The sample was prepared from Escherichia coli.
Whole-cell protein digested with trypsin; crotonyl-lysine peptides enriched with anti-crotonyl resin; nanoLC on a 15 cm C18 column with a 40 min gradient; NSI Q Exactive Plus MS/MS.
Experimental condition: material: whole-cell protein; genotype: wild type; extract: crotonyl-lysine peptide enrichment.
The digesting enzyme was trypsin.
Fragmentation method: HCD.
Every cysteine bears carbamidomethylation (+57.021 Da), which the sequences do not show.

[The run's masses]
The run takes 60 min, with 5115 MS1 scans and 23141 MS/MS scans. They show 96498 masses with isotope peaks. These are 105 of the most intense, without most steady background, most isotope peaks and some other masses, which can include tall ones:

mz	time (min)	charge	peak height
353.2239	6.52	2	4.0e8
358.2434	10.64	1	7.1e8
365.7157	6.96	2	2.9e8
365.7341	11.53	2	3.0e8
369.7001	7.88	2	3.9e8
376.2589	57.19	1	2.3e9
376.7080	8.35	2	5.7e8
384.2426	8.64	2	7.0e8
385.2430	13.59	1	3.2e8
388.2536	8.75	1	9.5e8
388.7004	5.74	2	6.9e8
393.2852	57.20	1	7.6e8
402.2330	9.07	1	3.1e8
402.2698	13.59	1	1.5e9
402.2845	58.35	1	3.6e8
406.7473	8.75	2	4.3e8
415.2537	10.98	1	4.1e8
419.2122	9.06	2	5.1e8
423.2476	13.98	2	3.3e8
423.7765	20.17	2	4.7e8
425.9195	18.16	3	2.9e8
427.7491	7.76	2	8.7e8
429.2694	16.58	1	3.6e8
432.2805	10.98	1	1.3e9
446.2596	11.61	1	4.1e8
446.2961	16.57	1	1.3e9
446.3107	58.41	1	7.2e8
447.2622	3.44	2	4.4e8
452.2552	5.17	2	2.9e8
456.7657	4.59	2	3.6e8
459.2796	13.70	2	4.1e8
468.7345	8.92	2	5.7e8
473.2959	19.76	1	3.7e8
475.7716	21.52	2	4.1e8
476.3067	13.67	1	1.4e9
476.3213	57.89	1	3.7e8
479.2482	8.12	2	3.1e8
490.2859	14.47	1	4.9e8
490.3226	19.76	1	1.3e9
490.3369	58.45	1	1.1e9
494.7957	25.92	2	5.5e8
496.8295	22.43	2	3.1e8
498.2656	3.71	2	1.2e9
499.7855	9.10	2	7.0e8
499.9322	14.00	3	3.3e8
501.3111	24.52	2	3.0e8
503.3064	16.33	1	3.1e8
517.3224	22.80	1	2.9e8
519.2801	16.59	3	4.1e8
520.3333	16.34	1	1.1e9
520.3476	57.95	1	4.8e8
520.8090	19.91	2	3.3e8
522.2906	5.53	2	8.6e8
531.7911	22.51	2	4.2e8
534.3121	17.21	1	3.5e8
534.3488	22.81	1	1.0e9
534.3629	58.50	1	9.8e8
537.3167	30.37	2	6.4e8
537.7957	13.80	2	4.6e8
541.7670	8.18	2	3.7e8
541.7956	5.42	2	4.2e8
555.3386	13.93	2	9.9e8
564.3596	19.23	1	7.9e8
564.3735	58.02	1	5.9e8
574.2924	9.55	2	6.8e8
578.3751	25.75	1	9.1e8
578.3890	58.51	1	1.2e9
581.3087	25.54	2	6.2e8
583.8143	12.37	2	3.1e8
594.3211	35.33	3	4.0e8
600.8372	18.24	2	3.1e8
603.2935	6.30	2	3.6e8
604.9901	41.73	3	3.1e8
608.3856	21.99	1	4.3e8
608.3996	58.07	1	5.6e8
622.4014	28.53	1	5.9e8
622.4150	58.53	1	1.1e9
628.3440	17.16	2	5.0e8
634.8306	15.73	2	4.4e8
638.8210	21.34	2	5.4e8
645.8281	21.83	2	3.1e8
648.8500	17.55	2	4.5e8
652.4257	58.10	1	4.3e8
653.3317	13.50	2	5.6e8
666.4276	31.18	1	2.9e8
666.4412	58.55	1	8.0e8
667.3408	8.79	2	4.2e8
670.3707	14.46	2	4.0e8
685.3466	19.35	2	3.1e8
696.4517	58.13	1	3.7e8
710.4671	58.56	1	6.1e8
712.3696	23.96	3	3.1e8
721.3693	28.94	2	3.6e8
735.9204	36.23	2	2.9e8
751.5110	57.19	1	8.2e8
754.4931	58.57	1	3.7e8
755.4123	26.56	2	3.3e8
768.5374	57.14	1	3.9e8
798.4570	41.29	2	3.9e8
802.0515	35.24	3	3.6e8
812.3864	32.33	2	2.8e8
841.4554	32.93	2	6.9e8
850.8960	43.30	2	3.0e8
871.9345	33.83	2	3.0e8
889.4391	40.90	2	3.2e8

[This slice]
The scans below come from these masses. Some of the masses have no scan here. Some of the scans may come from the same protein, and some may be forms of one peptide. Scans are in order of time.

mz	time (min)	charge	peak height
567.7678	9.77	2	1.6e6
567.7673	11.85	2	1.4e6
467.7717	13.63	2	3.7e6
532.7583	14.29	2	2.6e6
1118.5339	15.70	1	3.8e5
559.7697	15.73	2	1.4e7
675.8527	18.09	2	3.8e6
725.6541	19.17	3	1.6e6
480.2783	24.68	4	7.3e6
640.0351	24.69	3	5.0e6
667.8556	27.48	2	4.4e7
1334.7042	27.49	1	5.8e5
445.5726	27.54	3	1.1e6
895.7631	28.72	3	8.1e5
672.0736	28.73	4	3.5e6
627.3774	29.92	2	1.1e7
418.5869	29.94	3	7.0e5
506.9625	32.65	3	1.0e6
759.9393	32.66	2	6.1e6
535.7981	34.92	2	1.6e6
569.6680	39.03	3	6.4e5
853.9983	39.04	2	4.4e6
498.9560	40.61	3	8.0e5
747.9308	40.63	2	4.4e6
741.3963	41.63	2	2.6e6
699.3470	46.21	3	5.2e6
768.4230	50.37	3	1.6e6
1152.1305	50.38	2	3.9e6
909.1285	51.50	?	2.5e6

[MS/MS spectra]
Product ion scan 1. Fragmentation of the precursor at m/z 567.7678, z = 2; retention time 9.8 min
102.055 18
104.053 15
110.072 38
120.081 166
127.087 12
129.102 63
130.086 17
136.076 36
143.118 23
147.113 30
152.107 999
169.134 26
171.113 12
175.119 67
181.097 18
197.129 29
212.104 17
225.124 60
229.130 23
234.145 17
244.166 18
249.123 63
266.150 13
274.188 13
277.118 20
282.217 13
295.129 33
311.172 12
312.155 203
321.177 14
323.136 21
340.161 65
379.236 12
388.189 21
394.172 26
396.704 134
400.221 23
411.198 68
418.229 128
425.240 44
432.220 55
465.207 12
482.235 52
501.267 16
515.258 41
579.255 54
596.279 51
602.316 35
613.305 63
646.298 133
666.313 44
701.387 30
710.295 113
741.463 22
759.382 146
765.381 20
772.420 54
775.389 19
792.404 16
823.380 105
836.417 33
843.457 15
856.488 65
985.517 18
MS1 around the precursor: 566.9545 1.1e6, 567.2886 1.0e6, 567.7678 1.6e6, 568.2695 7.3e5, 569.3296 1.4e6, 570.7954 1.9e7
Annotated peaks: 175.12 -> y1 | 432.22 -> y4 | 579.26 -> y5 | 710.30 -> y6 | 823.38 -> y7 | 312.16 -> b2 | 425.24 -> b3 | 515.26 -> y5-CH4SO | 646.30 -> y6-CH4SO | 759.38 -> y7-CH4SO | 295.13 -> b2-NH3 | 102.06 -> immonium E | 104.05 -> immonium M
Best candidate: DK(cr)IMM(ox)GAER
Assignment confidence: 98%
From: ATP-dependent zinc metalloprotease FtsH (ftsH, Q8X9L0)

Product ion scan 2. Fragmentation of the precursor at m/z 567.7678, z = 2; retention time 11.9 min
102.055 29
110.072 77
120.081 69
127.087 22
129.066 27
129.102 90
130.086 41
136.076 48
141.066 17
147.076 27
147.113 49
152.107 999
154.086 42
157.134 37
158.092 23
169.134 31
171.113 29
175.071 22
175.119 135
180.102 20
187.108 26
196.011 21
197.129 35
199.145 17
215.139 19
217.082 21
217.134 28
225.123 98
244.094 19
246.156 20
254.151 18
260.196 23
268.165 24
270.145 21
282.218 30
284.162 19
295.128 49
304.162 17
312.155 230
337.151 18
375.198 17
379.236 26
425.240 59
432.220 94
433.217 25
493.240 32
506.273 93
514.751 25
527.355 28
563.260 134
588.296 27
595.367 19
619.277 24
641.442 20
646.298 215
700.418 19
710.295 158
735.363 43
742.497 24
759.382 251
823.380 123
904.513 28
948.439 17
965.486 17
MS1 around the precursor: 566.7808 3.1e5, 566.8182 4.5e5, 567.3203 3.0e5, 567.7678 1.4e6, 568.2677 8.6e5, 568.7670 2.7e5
Same precursor as scan 1, but 2 min later. A modification may sit on another residue here, which would move the fragments between the two sites. The peaks in common include that scan's b2, b3, y1, y4, y6 and y7.
Annotated peaks: 175.12 -> y1 | 304.16 -> y2 | 375.20 -> y3 | 432.22 -> y4 | 563.26 -> y5 | 710.30 -> y6 | 823.38 -> y7 | 312.16 -> b2 | 425.24 -> b3 | 158.09 -> y1-NH3 | 646.30 -> y6-CH4SO | 759.38 -> y7-CH4SO | 295.13 -> b2-NH3 | 284.16 -> a2 | 102.06 -> immonium E
Best candidate: DK(cr)IM(ox)MGAER
Assignment confidence: 98%
From: ATP-dependent zinc metalloprotease FtsH (ftsH, Q8X9L0)

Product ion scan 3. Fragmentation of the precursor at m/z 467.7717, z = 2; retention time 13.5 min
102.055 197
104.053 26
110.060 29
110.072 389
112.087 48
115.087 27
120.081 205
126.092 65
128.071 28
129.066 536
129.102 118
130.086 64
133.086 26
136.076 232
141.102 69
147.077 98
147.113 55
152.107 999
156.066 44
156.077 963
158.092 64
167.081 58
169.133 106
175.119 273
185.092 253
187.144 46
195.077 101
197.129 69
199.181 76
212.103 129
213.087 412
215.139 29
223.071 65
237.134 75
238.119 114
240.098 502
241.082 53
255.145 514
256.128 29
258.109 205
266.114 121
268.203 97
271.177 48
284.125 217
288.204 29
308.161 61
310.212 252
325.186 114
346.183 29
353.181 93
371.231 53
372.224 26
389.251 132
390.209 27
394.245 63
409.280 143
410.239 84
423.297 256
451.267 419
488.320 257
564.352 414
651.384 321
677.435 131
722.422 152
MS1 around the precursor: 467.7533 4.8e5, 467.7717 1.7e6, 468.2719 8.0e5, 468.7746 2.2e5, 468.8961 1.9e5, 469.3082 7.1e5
Annotated peaks: 156.08 -> y1 | 255.15 -> y2 | 451.27 -> y3 | 564.35 -> y4 | 677.44 -> y5 | 258.11 -> b2 | 237.13 -> y2-H2O | 240.10 -> b2-H2O | 241.08 -> b2-NH3 | 353.18 -> b3-H2O | 102.06 -> a1 | 409.28 -> int LK(cr)V | 423.30 -> int ILK(cr) | 110.07 -> immonium H
Best candidate: EQILK(cr)VH
Assignment confidence: 90%
From: ATP-dependent zinc metalloprotease FtsH (ftsH, Q8X9L0)

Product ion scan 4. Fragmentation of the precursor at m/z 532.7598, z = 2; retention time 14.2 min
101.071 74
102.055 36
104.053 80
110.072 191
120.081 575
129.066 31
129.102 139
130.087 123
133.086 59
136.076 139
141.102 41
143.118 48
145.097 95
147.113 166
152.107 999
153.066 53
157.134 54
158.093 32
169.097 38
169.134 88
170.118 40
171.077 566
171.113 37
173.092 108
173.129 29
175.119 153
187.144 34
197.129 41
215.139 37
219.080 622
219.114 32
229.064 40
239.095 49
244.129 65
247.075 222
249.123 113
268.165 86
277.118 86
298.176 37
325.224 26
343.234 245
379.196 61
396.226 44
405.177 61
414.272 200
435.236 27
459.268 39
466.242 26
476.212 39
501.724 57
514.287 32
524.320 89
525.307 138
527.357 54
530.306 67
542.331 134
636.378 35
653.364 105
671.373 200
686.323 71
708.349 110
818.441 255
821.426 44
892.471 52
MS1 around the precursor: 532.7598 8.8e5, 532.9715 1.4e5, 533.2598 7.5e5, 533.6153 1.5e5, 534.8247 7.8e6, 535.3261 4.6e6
Annotated peaks: 147.11 -> y1 | 343.23 -> y2 | 414.27 -> y3 | 542.33 -> y4 | 671.37 -> y5 | 818.44 -> y6 | 247.08 -> b2 | 129.10 -> y1-H2O | 130.09 -> y1-NH3 | 325.22 -> y2-H2O | 524.32 -> y4-H2O | 525.31 -> y4-NH3 | 653.36 -> y5-H2O | 466.24 -> y7-H2O++ | 229.06 -> b2-H2O | 219.08 -> a2 | 249.12 -> int FE-CO | 268.17 -> int AK(cr) | 277.12 -> int FE | 396.23 -> int QAK(cr) | 405.18 -> int FEQ | 476.21 -> int FEQA | 101.07 -> immonium Q | 102.06 -> immonium E | 104.05 -> immonium M | 120.08 -> immonium F
Best candidate: DMFEQAK(cr)K
Assignment confidence: 98%
From: ATP-dependent zinc metalloprotease FtsH (ftsH, Q8X9L0)

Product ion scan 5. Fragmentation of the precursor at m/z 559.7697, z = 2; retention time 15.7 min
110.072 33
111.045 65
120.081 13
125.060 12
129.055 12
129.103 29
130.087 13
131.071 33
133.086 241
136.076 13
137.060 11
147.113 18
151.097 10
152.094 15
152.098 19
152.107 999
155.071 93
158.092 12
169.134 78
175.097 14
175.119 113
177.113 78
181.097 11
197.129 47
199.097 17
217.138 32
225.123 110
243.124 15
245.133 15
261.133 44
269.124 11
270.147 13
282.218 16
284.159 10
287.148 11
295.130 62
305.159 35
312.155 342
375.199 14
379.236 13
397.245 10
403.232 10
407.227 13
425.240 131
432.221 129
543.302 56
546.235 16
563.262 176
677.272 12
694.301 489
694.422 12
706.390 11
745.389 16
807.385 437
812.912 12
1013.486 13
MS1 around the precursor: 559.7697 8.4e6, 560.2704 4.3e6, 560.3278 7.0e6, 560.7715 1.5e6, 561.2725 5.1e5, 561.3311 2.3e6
Against scan 1, this peptide measures about 16.00 Da lighter. Recurring here: that scan's b2, b3, y1 and y4. Moved by the same mass: scan 1's y5 to 563.26, y6 to 694.30, y7 to 807.39.
Annotated peaks: 175.12 -> y1 | 375.20 -> y3 | 432.22 -> y4 | 563.26 -> y5 | 694.30 -> y6 | 807.39 -> y7 | 312.16 -> b2 | 425.24 -> b3 | 158.09 -> y1-NH3 | 546.24 -> y5-NH3 | 677.27 -> y6-NH3 | 295.13 -> b2-NH3 | 407.23 -> b3-H2O | 284.16 -> a2 | 397.25 -> a3 | 217.14 -> int IM-CO | 245.13 -> int IM
Best candidate: DK(cr)IMMGAER
Assignment confidence: 99%
From: ATP-dependent zinc metalloprotease FtsH (ftsH, Q8X9L0)

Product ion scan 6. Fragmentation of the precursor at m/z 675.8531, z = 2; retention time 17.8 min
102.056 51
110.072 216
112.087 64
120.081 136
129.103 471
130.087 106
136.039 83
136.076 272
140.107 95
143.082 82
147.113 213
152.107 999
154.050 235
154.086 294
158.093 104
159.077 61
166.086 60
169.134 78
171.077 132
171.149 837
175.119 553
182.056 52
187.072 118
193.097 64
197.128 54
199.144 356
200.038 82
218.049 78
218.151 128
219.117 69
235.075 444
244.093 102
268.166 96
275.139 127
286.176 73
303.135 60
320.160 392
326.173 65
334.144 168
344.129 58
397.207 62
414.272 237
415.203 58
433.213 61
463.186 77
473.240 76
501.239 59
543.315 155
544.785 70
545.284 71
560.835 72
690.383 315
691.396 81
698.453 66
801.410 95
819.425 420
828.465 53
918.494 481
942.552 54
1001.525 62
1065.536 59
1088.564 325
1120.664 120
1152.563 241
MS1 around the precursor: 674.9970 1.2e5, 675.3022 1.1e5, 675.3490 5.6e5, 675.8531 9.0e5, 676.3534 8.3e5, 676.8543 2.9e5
Annotated peaks: 147.11 -> y1 | 218.15 -> y2 | 414.27 -> y3 | 543.32 -> y4 | 690.38 -> y5 | 819.43 -> y6 | 918.49 -> y7 | 1065.54 -> y8 | 1152.56 -> y9 | 199.14 -> b2 | 286.18 -> b3 | 433.21 -> b4 | 129.10 -> y1-H2O | 130.09 -> y1-NH3 | 801.41 -> y6-H2O | 1088.56 -> y9-CH4SO | 268.17 -> b3-H2O | 415.20 -> b4-H2O | 171.15 -> a2 | 334.14 -> int VSM(ox) | 397.21 -> int EK(cr)A | 463.19 -> int SM(ox)VE | 473.24 -> int FEK(cr) | 102.06 -> immonium E | 120.08 -> immonium F
Best candidate: VVSM(ox)VEFEK(cr)AK
Assignment confidence: 99%
From: ATP-dependent zinc metalloprotease FtsH (ftsH, Q8X9L0)

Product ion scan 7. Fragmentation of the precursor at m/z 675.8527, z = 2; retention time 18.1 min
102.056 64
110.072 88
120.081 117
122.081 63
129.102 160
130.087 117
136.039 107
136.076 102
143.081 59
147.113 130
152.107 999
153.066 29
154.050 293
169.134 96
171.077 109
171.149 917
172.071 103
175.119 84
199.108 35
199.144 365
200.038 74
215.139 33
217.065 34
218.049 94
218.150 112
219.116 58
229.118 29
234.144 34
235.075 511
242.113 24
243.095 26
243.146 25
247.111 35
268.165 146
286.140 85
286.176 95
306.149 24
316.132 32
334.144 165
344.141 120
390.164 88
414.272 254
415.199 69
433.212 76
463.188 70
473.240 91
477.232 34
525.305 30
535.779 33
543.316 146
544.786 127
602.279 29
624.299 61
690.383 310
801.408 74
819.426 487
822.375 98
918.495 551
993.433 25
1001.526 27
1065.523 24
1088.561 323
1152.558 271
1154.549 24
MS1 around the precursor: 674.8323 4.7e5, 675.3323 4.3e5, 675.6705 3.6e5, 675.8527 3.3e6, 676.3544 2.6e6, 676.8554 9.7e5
Same precursor as scan 6 and at about the same time. The peaks in common include scan 6's y2, y3, y4, y5, y6, y7, y8 and y9.
Annotated peaks: 147.11 -> y1 | 218.15 -> y2 | 414.27 -> y3 | 543.32 -> y4 | 690.38 -> y5 | 819.43 -> y6 | 918.50 -> y7 | 1065.52 -> y8 | 1152.56 -> y9 | 199.14 -> b2 | 286.18 -> b3 | 433.21 -> b4 | 129.10 -> y1-H2O | 130.09 -> y1-NH3 | 525.31 -> y4-H2O | 801.41 -> y6-H2O | 1001.53 -> y8-CH4SO | 1088.56 -> y9-CH4SO | 268.17 -> b3-H2O | 415.20 -> b4-H2O | 171.15 -> a2 | 217.07 -> int SM(ox)-H2O | 219.12 -> int M(ox)V-CO | 229.12 -> int VE | 235.08 -> int SM(ox) | 247.11 -> int M(ox)V | 316.13 -> int VSM(ox)-H2O | 334.14 -> int VSM(ox) | 463.19 -> int SM(ox)VE | 473.24 -> int FEK(cr) | 602.28 -> int EFEK(cr) | 102.06 -> immonium E | 120.08 -> immonium F
Best candidate: VVSM(ox)VEFEK(cr)AK
Assignment confidence: 99%
From: ATP-dependent zinc metalloprotease FtsH (ftsH, Q8X9L0)

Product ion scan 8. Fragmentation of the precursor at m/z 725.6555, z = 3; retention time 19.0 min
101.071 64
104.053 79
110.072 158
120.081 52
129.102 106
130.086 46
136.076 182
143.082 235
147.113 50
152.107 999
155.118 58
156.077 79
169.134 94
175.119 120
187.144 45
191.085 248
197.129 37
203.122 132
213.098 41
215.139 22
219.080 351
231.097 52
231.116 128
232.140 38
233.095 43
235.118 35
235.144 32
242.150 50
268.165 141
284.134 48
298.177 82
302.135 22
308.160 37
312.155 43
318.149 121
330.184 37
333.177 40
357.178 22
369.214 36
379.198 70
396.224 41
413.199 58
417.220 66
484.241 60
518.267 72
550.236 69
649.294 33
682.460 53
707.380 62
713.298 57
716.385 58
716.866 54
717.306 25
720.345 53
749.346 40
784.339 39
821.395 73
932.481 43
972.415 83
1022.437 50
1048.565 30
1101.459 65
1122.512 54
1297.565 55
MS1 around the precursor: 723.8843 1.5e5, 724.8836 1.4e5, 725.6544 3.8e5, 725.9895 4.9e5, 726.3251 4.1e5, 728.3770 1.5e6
Annotated peaks: 156.08 -> y1 | 213.10 -> y2 | 284.13 -> y3 | 713.30 -> y6 | 784.34 -> y7 | 972.42 -> y9 | 1101.46 -> y10 | 1297.57 -> y11 | 649.29 -> y11++ | 219.08 -> b2 | 318.15 -> b3 | 550.24 -> b5 | 191.09 -> a2 | 302.14 -> int TEA | 396.22 -> int AQK(cr) | 101.07 -> immonium Q | 104.05 -> immonium M | 110.07 -> immonium H | 136.08 -> immonium Y
Best candidate: SMVMTEAQK(cr)ESTAYHEAGH
Assignment confidence: 90%
From: ATP-dependent zinc metalloprotease FtsH (ftsH, Q8X9L0)

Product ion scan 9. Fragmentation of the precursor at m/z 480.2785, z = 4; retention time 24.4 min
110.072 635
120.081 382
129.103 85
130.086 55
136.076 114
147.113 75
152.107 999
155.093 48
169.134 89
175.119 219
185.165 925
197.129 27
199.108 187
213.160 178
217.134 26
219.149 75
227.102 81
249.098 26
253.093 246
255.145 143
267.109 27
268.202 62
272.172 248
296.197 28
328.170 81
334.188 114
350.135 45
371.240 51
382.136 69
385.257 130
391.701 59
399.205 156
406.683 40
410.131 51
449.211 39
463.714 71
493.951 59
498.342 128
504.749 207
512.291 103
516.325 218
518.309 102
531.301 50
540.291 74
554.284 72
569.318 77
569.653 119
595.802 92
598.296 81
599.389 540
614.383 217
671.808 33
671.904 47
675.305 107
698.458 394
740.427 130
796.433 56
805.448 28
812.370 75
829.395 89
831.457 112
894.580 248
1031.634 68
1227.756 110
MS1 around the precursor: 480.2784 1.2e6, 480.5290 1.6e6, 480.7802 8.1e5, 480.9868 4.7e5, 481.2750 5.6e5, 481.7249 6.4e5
Annotated peaks: 175.12 -> y1 | 272.17 -> y2 | 385.26 -> y3 | 498.34 -> y4 | 599.39 -> y5 | 698.46 -> y6 | 894.58 -> y7 | 1031.63 -> y8 | 516.33 -> y8++ | 1227.76 -> y10 | 614.38 -> y10++ | 671.90 -> y11++ | 740.43 -> y12++ | 493.95 -> y12+++ | 569.32 -> y14+++ | 213.16 -> b2 | 255.15 -> y2-NH3 | 796.43 -> y13-NH3++ | 185.17 -> a2 | 169.13 -> int VP-CO | 197.13 -> int VP | 199.11 -> int PE-CO | 227.10 -> int PE | 249.10 -> int EH-H2O | 253.09 -> int HD | 267.11 -> int EH | 268.20 -> int K(cr)V-CO | 296.20 -> int K(cr)V | 334.19 -> int HK(cr) | 382.14 -> int EHD | 110.07 -> immonium H | 569.65 -> y14+++ isotope
Best candidate: LVPEHDPVHK(cr)VTIIPR
Assignment confidence: 99%
From: ATP-dependent zinc metalloprotease FtsH (ftsH, Q8X9L0)

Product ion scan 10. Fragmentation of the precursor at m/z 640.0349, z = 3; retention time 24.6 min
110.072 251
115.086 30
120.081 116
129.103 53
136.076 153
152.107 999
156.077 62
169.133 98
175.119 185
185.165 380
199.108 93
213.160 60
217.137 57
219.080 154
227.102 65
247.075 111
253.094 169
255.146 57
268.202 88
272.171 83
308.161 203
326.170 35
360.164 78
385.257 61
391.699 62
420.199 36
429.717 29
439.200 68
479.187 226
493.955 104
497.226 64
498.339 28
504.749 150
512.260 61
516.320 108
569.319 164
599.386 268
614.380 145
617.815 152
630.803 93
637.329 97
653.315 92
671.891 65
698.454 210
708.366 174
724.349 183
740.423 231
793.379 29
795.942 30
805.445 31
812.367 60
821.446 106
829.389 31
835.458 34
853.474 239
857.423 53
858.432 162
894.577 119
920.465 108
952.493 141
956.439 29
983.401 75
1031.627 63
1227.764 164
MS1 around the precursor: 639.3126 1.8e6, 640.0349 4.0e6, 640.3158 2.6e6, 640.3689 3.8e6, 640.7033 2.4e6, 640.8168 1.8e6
The same neutral mass as scan 9, at another charge and at about the same time. The peaks in common include that scan's y7, y8, y8++, y10, y10++, y11++, y12++ and y14+++.
Annotated peaks: 175.12 -> y1 | 272.17 -> y2 | 385.26 -> y3 | 498.34 -> y4 | 599.39 -> y5 | 698.45 -> y6 | 894.58 -> y7 | 1031.63 -> y8 | 516.32 -> y8++ | 1227.76 -> y10 | 614.38 -> y10++ | 671.89 -> y11++ | 740.42 -> y12++ | 853.47 -> y14++ | 569.32 -> y14+++ | 213.16 -> b2 | 255.15 -> y2-NH3 | 795.94 -> y13-H2O++ | 185.17 -> a2 | 308.16 -> int VPE-H2O | 326.17 -> int VPE | 479.19 -> int PEHD | 110.07 -> immonium H
Best candidate: LVPEHDPVHK(cr)VTIIPR
Assignment confidence: 99%
From: ATP-dependent zinc metalloprotease FtsH (ftsH, Q8X9L0)

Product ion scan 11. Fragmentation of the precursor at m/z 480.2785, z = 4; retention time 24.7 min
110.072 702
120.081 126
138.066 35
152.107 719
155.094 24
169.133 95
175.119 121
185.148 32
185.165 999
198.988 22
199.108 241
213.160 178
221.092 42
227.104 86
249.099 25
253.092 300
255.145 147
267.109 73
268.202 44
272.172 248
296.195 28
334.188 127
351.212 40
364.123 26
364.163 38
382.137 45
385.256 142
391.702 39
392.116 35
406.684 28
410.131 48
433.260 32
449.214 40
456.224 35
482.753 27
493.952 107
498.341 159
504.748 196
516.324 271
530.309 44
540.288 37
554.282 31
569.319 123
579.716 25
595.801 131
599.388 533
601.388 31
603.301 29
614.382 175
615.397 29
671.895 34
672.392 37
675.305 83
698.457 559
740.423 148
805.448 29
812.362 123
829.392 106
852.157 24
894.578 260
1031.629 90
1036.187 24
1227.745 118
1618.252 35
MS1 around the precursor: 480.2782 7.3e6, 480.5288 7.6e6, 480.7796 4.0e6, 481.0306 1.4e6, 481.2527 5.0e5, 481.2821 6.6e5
The same precursor as scan 9 and at about the same time. Shared peaks include that scan's y7, y8, y8++, y10++, y11++, y12++, y12+++ and y14+++.
Annotated peaks: 175.12 -> y1 | 272.17 -> y2 | 385.26 -> y3 | 498.34 -> y4 | 599.39 -> y5 | 698.46 -> y6 | 894.58 -> y7 | 1031.63 -> y8 | 516.32 -> y8++ | 614.38 -> y10++ | 671.90 -> y11++ | 740.42 -> y12++ | 493.95 -> y12+++ | 569.32 -> y14+++ | 213.16 -> b2 | 255.15 -> y2-NH3 | 185.17 -> a2 | 199.11 -> int PE-CO | 227.10 -> int PE | 249.10 -> int EH-H2O | 253.09 -> int HD | 267.11 -> int EH | 268.20 -> int K(cr)V-CO | 296.20 -> int K(cr)V | 334.19 -> int HK(cr) | 364.12 -> int EHD-H2O | 364.16 -> int PEH | 382.14 -> int EHD | 449.21 -> int HDPV | 530.31 -> int PVHK(cr) | 110.07 -> immonium H | 672.39 -> y11++ isotope
Best candidate: LVPEHDPVHK(cr)VTIIPR
Assignment confidence: 99%
From: ATP-dependent zinc metalloprotease FtsH (ftsH, Q8X9L0)

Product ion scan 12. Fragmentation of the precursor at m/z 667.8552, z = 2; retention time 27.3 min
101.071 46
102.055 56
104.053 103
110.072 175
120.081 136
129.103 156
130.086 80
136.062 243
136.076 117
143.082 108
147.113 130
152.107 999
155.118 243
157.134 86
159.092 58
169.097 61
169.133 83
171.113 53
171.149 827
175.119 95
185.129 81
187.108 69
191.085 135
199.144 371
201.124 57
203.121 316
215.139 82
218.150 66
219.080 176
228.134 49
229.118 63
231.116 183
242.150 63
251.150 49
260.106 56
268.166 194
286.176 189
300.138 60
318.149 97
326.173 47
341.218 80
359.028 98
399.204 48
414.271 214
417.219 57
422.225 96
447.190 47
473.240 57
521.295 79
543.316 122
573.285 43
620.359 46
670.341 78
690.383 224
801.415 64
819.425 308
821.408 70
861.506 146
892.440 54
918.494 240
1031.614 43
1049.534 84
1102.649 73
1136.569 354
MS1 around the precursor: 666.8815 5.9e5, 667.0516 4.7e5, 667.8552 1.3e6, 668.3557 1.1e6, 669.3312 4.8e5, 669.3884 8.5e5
Relative to scan 7, this peptide measures about 16.00 Da lighter. Shared peaks include scan 7's b3, y1, y2, y3, y4, y5, y6 and y7. Shifted by that mass: scan 7's b4 to 417.22, y8 to 1049.53, y9 to 1136.57.
Annotated peaks: 147.11 -> y1 | 218.15 -> y2 | 414.27 -> y3 | 543.32 -> y4 | 690.38 -> y5 | 819.43 -> y6 | 918.49 -> y7 | 1049.53 -> y8 | 1136.57 -> y9 | 199.14 -> b2 | 286.18 -> b3 | 417.22 -> b4 | 129.10 -> y1-H2O | 130.09 -> y1-NH3 | 201.12 -> y2-NH3 | 801.42 -> y6-H2O | 268.17 -> b3-H2O | 399.20 -> b4-H2O | 171.15 -> a2 | 169.10 -> int VS-H2O | 187.11 -> int VS | 191.09 -> int SM-CO | 219.08 -> int SM | 229.12 -> int VE | 300.14 -> int VSM-H2O | 318.15 -> int VSM | 326.17 -> int EK(cr) | 447.19 -> int SMVE | 473.24 -> int FEK(cr) | 102.06 -> immonium E | 104.05 -> immonium M | 120.08 -> immonium F
Best candidate: VVSMVEFEK(cr)AK
Assignment confidence: 99%
From: ATP-dependent zinc metalloprotease FtsH (ftsH, Q8X9L0)
Another precursor seems to contribute: VMAGLGIAVVSTSK, 2+, precursor 666.88. Ions: 231.12 -> b2 | 422.23 -> y4 | 521.30 -> y5 | 620.36 -> y6 | 861.51 -> y9 | 1031.61 -> y11 | 1102.65 -> y12

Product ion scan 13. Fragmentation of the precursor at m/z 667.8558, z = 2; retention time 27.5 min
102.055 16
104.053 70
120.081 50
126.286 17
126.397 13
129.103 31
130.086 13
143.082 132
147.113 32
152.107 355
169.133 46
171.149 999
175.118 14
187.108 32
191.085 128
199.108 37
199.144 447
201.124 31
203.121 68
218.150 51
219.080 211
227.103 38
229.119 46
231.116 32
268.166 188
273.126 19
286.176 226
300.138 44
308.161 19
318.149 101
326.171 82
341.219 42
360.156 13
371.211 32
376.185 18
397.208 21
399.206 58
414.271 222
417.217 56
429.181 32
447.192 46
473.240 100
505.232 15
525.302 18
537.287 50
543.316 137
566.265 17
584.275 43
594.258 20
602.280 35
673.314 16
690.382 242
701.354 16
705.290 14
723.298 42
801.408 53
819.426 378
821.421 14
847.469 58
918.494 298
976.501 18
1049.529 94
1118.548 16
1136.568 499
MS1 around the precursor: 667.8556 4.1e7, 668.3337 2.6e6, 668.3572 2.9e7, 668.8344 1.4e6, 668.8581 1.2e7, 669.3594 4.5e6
Same precursor as scan 12 and at about the same time. Shared peaks include that scan's y2, y3, y4, y5, y6, y7, y8 and y9.
Annotated peaks: 147.11 -> y1 | 218.15 -> y2 | 414.27 -> y3 | 543.32 -> y4 | 690.38 -> y5 | 819.43 -> y6 | 918.49 -> y7 | 1049.53 -> y8 | 1136.57 -> y9 | 199.14 -> b2 | 286.18 -> b3 | 417.22 -> b4 | 129.10 -> y1-H2O | 130.09 -> y1-NH3 | 201.12 -> y2-NH3 | 525.30 -> y4-H2O | 801.41 -> y6-H2O | 1118.55 -> y9-H2O | 268.17 -> b3-H2O | 399.21 -> b4-H2O | 171.15 -> a2 | 187.11 -> int VS | 191.09 -> int SM-CO | 203.12 -> int MV-CO | 219.08 -> int SM | 229.12 -> int VE | 231.12 -> int MV | 300.14 -> int VSM-H2O | 308.16 -> int EK(cr)-H2O | 318.15 -> int VSM | 326.17 -> int EK(cr) | 360.16 -> int MVE | 376.19 -> int VEF | 397.21 -> int EK(cr)A | 447.19 -> int SMVE | 473.24 -> int FEK(cr) | 505.23 -> int VEFE | 602.28 -> int EFEK(cr) | 102.06 -> immonium E | 104.05 -> immonium M | 120.08 -> immonium F
Best candidate: VVSMVEFEK(cr)AK
Assignment confidence: 99%
From: ATP-dependent zinc metalloprotease FtsH (ftsH, Q8X9L0)

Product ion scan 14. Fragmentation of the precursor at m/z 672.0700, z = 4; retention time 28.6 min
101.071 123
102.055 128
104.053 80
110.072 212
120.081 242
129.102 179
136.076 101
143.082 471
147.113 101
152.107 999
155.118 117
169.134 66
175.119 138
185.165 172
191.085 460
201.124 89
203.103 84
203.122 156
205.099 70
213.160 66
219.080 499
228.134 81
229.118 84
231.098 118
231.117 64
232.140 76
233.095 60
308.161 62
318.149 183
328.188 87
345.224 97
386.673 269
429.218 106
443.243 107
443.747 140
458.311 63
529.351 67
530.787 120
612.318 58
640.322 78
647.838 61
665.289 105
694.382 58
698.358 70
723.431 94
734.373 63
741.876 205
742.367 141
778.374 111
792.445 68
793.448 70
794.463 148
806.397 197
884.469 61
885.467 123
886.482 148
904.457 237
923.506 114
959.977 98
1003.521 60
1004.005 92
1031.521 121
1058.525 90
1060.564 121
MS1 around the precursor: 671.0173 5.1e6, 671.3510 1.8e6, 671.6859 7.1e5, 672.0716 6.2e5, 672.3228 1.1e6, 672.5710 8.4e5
Compared with scan 8, this peptide measures about 510.31 Da heavier. Recurring here: that scan's b2 and b3. Moved by the same mass, divided by the ion's charge: that scan's y11++ to 904.46 (y16++ here).
Annotated peaks: 175.12 -> y1 | 232.14 -> y2 | 345.22 -> y3 | 458.31 -> y4 | 529.35 -> y5 | 723.43 -> y7 | 794.46 -> y8 | 923.51 -> y9 | 1060.56 -> y10 | 530.79 -> y10++ | 612.32 -> y11++ | 647.84 -> y12++ | 698.36 -> y13++ | 741.88 -> y14++ | 806.40 -> y15++ | 904.46 -> y16++ | 1004.01 -> y18++ | 219.08 -> b2 | 318.15 -> b3 | 959.98 -> y17-NH3++ | 191.09 -> a2 | 101.07 -> immonium Q | 102.06 -> immonium E | 104.05 -> immonium M | 110.07 -> immonium H | 136.08 -> immonium Y
Best candidate: SMVMTEAQK(cr)ESTAYHEAGHAIIGR
Assignment confidence: 90%
From: ATP-dependent zinc metalloprotease FtsH (ftsH, Q8X9L0)

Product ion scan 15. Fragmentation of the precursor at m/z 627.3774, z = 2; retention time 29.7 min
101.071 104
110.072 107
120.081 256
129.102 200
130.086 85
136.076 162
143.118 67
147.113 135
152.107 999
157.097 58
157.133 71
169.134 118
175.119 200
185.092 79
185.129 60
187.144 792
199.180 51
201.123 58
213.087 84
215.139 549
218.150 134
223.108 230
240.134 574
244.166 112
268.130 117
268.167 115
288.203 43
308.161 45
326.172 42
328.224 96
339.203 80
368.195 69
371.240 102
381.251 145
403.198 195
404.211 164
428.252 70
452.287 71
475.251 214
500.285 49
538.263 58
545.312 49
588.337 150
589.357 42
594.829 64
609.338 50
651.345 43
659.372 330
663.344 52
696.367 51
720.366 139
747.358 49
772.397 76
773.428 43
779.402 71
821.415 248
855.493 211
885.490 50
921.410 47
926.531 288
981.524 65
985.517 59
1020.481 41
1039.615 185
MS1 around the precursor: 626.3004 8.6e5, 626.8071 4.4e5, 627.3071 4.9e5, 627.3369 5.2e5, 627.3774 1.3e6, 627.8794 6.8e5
Annotated peaks: 147.11 -> y1 | 218.15 -> y2 | 404.21 -> y4 | 475.25 -> y5 | 588.34 -> y6 | 659.37 -> y7 | 855.49 -> y8 | 428.25 -> y8++ | 926.53 -> y9 | 1039.62 -> y10 | 215.14 -> b2 | 328.22 -> b3 | 129.10 -> y1-H2O | 130.09 -> y1-NH3 | 201.12 -> y2-NH3 | 381.25 -> b4-H2O | 187.14 -> a2 | 339.20 -> int AK(cr)A | 452.29 -> int LAK(cr)A
Best candidate: TLLAK(cr)AIAGEAK
Assignment confidence: 99%
From: ATP-dependent zinc metalloprotease FtsH (ftsH, Q8X9L0)

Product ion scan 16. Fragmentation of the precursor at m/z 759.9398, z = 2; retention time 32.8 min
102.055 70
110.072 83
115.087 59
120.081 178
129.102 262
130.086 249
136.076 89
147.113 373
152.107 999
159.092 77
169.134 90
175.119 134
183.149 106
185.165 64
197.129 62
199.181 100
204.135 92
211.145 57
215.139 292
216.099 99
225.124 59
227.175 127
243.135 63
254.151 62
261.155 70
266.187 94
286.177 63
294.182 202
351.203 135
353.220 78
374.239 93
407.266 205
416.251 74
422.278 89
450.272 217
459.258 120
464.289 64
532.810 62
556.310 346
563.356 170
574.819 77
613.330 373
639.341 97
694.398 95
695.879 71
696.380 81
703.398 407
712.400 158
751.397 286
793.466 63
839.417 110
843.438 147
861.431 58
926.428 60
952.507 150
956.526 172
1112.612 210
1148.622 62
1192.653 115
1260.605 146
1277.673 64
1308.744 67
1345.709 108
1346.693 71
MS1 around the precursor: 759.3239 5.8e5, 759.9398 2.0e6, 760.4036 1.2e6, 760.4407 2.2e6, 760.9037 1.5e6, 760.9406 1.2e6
Annotated peaks: 147.11 -> y1 | 204.14 -> y2 | 459.26 -> y5 | 556.31 -> y6 | 613.33 -> y7 | 712.40 -> y8 | 843.44 -> y9 | 956.53 -> y10 | 1112.61 -> y12 | 1308.74 -> y13 | 703.40 -> y14++ | 211.15 -> b2 | 407.27 -> b3 | 464.29 -> b4 | 563.36 -> b5 | 129.10 -> y1-H2O | 130.09 -> y1-NH3 | 183.15 -> a2 | 216.10 -> int GTG | 254.15 -> int VGP | 351.20 -> int PK(cr)G | 353.22 -> int K(cr)GV | 450.27 -> int PK(cr)GV | 694.40 -> int PK(cr)GVLM
Best candidate: IPK(cr)GVLMVGPPGTGK
Assignment confidence: 99%
From: ATP-dependent zinc metalloprotease FtsH (ftsH, Q8X9L0)

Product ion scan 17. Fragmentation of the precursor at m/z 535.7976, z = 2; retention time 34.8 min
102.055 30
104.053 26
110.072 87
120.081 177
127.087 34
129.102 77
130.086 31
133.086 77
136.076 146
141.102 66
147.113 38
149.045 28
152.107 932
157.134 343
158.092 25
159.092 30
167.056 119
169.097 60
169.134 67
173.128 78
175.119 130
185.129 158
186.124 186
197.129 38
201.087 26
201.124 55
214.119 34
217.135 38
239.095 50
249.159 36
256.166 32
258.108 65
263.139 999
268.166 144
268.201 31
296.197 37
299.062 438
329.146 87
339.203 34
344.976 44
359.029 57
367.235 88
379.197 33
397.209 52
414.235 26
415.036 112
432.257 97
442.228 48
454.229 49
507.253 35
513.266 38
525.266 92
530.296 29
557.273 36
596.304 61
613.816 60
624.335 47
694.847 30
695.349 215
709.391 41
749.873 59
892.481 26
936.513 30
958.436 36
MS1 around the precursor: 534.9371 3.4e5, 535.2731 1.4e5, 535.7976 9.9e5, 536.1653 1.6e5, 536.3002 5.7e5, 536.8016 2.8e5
Annotated peaks: 263.14 -> y2 | 185.13 -> b2 | 256.17 -> b3 | 442.23 -> b5 | 513.27 -> b6 | 709.39 -> b7 | 157.13 -> a2 | 414.24 -> a5 | 258.11 -> int AGE | 329.15 -> int AGEA | 367.24 -> int AK(cr)V | 379.20 -> int EAK(cr)-H2O | 397.21 -> int EAK(cr) | 454.23 -> int GEAK(cr) | 102.06 -> immonium E | 120.08 -> immonium F
Best candidate: AIAGEAK(cr)VPF
Assignment confidence: 90%
From: ATP-dependent zinc metalloprotease FtsH (ftsH, Q8X9L0)

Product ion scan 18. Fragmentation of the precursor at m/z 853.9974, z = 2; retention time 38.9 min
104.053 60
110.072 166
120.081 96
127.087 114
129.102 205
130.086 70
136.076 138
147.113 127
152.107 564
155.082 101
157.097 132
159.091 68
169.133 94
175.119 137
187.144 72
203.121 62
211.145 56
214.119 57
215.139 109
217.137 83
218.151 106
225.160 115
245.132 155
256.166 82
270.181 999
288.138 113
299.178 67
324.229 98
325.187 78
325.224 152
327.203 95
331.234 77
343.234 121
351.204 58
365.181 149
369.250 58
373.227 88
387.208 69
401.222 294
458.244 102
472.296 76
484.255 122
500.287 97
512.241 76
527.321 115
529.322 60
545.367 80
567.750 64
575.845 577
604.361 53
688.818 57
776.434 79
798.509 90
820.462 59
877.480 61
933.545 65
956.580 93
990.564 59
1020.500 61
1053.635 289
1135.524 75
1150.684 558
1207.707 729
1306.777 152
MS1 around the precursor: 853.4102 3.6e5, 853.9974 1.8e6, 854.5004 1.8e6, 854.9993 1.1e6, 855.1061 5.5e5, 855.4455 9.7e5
Annotated peaks: 147.11 -> y1 | 218.15 -> y2 | 331.23 -> y3 | 545.37 -> y5 | 798.51 -> y7 | 956.58 -> y9 | 1053.64 -> y10 | 527.32 -> y10++ | 1150.68 -> y11 | 575.85 -> y11++ | 1207.71 -> y12 | 604.36 -> y12++ | 1306.78 -> y13 | 157.10 -> b2 | 270.18 -> b3 | 401.22 -> b4 | 500.29 -> b5 | 130.09 -> y1-NH3 | 129.10 -> a2 | 373.23 -> a4 | 472.30 -> a5 | 127.09 -> int GP-CO | 155.08 -> int GP | 187.14 -> int TL-CO | 215.14 -> int TL | 217.14 -> int LM-CO | 245.13 -> int LM | 288.14 -> int MVG | 351.20 -> int VGPP | 104.05 -> immonium M
Best candidate: GVLMVGPPGTGK(cr)TLLAK
Assignment confidence: 99%
From: ATP-dependent zinc metalloprotease FtsH (ftsH, Q8X9L0)

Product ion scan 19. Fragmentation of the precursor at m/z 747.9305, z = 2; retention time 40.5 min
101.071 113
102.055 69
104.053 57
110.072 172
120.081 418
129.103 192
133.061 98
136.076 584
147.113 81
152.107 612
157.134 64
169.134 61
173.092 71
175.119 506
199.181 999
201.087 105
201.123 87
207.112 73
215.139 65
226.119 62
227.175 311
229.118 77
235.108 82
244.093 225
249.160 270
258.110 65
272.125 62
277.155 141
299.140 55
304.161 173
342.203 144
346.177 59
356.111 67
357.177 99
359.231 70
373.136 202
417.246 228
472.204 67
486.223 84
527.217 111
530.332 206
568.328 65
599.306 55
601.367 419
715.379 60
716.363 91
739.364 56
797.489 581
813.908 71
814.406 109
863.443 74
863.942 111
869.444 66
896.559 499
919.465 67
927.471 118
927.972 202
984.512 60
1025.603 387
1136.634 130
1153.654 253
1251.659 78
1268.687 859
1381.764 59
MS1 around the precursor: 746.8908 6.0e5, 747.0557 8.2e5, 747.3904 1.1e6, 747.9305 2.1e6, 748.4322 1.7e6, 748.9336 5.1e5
Annotated peaks: 175.12 -> y1 | 304.16 -> y2 | 417.25 -> y3 | 530.33 -> y4 | 601.37 -> y5 | 797.49 -> y6 | 896.56 -> y7 | 1025.60 -> y8 | 1153.65 -> y9 | 1268.69 -> y10 | 1381.76 -> y11 | 227.18 -> b2 | 342.20 -> b3 | 599.31 -> b5 | 1136.63 -> y9-NH3 | 568.33 -> y9-H2O++ | 1251.66 -> y10-NH3 | 199.18 -> a2 | 201.12 -> int ID-CO | 229.12 -> int ID | 244.09 -> int DQ | 258.11 -> int QE | 357.18 -> int IDQ | 373.14 -> int DQE | 472.20 -> int DQEV | 486.22 -> int IDQE | 101.07 -> immonium Q | 102.06 -> immonium E
Best candidate: IIDQEVK(cr)ALIER
Assignment confidence: 99%
From: ATP-dependent zinc metalloprotease FtsH (ftsH, Q8X9L0)

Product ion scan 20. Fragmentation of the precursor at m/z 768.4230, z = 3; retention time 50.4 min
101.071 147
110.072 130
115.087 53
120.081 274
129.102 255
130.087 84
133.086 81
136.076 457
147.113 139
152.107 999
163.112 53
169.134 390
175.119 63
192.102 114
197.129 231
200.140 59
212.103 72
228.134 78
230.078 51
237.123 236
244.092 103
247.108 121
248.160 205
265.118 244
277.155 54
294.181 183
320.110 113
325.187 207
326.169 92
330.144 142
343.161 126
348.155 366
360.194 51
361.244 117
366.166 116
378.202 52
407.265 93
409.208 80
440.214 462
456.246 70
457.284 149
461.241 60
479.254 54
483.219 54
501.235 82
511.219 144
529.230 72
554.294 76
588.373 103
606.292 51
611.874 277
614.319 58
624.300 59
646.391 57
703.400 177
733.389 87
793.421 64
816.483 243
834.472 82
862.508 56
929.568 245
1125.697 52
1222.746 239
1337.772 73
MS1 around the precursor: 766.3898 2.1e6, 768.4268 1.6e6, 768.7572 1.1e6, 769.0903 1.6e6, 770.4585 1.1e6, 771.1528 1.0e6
Annotated peaks: 147.11 -> y1 | 248.16 -> y2 | 361.24 -> y3 | 588.37 -> y5 | 703.40 -> y6 | 816.48 -> y7 | 929.57 -> y8 | 1125.70 -> y9 | 1222.75 -> y10 | 611.87 -> y10++ | 1337.77 -> y11 | 265.12 -> b2 | 366.17 -> b3 | 529.23 -> b4 | 129.10 -> y1-H2O | 130.09 -> y1-NH3 | 247.11 -> b2-H2O | 348.16 -> b3-H2O | 511.22 -> b4-H2O | 624.30 -> b5-H2O | 237.12 -> a2 | 501.24 -> a4 | 325.19 -> int PVQ | 343.16 -> int VQD | 360.19 -> int TYI-H2O | 378.20 -> int TYI | 407.27 -> int PK(cr)L | 409.21 -> int DPK(cr) | 440.21 -> int PVQD | 456.25 -> int LLDN | 479.25 -> int TTYI | 733.39 -> int PVQDPK(cr) | 101.07 -> immonium Q | 136.08 -> immonium Y
Best candidate: YTTYIPVQDPK(cr)LLDNLLTK
Assignment confidence: 99%
From: ATP-dependent zinc metalloprotease FtsH (ftsH, Q8X9L0)

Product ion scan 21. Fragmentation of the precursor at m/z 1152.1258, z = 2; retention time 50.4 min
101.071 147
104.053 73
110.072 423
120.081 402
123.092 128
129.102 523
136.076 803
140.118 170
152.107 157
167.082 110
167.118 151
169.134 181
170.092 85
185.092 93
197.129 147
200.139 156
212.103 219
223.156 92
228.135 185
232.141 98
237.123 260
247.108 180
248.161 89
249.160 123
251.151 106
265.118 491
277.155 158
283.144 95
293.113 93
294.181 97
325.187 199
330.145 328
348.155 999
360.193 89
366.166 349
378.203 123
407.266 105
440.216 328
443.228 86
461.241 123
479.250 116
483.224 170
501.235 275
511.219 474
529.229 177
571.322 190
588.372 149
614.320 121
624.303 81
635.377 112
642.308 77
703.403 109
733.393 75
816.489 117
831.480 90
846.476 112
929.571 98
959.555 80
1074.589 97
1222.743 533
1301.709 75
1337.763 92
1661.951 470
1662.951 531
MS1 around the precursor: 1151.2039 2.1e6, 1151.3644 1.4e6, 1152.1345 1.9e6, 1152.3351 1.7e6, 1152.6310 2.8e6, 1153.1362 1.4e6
The same neutral mass as scan 20, at another charge and at about the same time. Recurring here: scan 20's b4, y2, y5, y6, y7, y8, y10 and y11.
Annotated peaks: 248.16 -> y2 | 588.37 -> y5 | 703.40 -> y6 | 816.49 -> y7 | 929.57 -> y8 | 1222.74 -> y10 | 1337.76 -> y11 | 1661.95 -> y14 | 831.48 -> y14++ | 265.12 -> b2 | 366.17 -> b3 | 529.23 -> b4 | 642.31 -> b5 | 129.10 -> y1-H2O | 247.11 -> b2-H2O | 348.16 -> b3-H2O | 511.22 -> b4-H2O | 624.30 -> b5-H2O | 237.12 -> a2 | 501.24 -> a4 | 614.32 -> a5 | 169.13 -> int PV-CO | 197.13 -> int PV | 200.14 -> int VQ-CO | 228.14 -> int VQ | 249.16 -> int YI-CO | 277.16 -> int YI | 294.18 -> int PK(cr) | 325.19 -> int PVQ | 360.19 -> int TYI-H2O | 378.20 -> int TYI | 407.27 -> int PK(cr)L | 440.22 -> int PVQD | 479.25 -> int TTYI | 635.38 -> int PK(cr)LLD | 733.39 -> int PVQDPK(cr) | 101.07 -> immonium Q | 136.08 -> immonium Y | 1662.95 -> y14 isotope
Best candidate: YTTYIPVQDPK(cr)LLDNLLTK
Assignment confidence: 99%
From: ATP-dependent zinc metalloprotease FtsH (ftsH, Q8X9L0)

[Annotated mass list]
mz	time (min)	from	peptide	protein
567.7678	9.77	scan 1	DK(cr)IMM(ox)GAER	ftsH
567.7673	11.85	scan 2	DK(cr)IM(ox)MGAER	ftsH
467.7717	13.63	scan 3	EQILK(cr)VH	ftsH
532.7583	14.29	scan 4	DMFEQAK(cr)K	ftsH
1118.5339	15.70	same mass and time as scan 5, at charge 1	DK(cr)IMMGAER	ftsH
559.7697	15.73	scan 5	DK(cr)IMMGAER	ftsH
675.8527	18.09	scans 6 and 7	VVSM(ox)VEFEK(cr)AK	ftsH
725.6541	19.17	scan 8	SMVMTEAQK(cr)ESTAYHEAGH	ftsH
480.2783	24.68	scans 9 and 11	LVPEHDPVHK(cr)VTIIPR	ftsH
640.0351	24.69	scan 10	LVPEHDPVHK(cr)VTIIPR	ftsH
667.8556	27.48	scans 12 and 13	VVSMVEFEK(cr)AK	ftsH
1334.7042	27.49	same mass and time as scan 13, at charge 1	VVSMVEFEK(cr)AK	ftsH
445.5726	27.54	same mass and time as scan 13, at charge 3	VVSMVEFEK(cr)AK	ftsH
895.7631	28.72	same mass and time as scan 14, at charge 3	SMVMTEAQK(cr)ESTAYHEAGHAIIGR	ftsH
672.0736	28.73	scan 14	SMVMTEAQK(cr)ESTAYHEAGHAIIGR	ftsH
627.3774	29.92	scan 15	TLLAK(cr)AIAGEAK	ftsH
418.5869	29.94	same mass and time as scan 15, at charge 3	TLLAK(cr)AIAGEAK	ftsH
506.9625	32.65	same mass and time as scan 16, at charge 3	IPK(cr)GVLMVGPPGTGK	ftsH
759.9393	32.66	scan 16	IPK(cr)GVLMVGPPGTGK	ftsH
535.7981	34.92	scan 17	AIAGEAK(cr)VPF	ftsH
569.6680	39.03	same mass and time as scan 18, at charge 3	GVLMVGPPGTGK(cr)TLLAK	ftsH
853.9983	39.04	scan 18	GVLMVGPPGTGK(cr)TLLAK	ftsH
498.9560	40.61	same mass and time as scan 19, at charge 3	IIDQEVK(cr)ALIER	ftsH
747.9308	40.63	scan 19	IIDQEVK(cr)ALIER	ftsH
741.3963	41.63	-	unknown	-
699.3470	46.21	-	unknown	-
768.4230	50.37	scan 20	YTTYIPVQDPK(cr)LLDNLLTK	ftsH
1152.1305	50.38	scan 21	YTTYIPVQDPK(cr)LLDNLLTK	ftsH
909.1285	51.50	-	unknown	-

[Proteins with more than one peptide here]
- Scans 1, 2, 3, 4, 5, 6, 7, 8, 9, 10, 11, 12, 13, 14, 15, 16, 17, 18, 19, 20 and 21: 13 peptides of ATP-dependent zinc metalloprotease FtsH (ftsH, Q8X9L0). These scans cover residues 66-84, 184-213, 235-242, 328-334, 379-398, 400-439 and 544-555 of its 644 residues.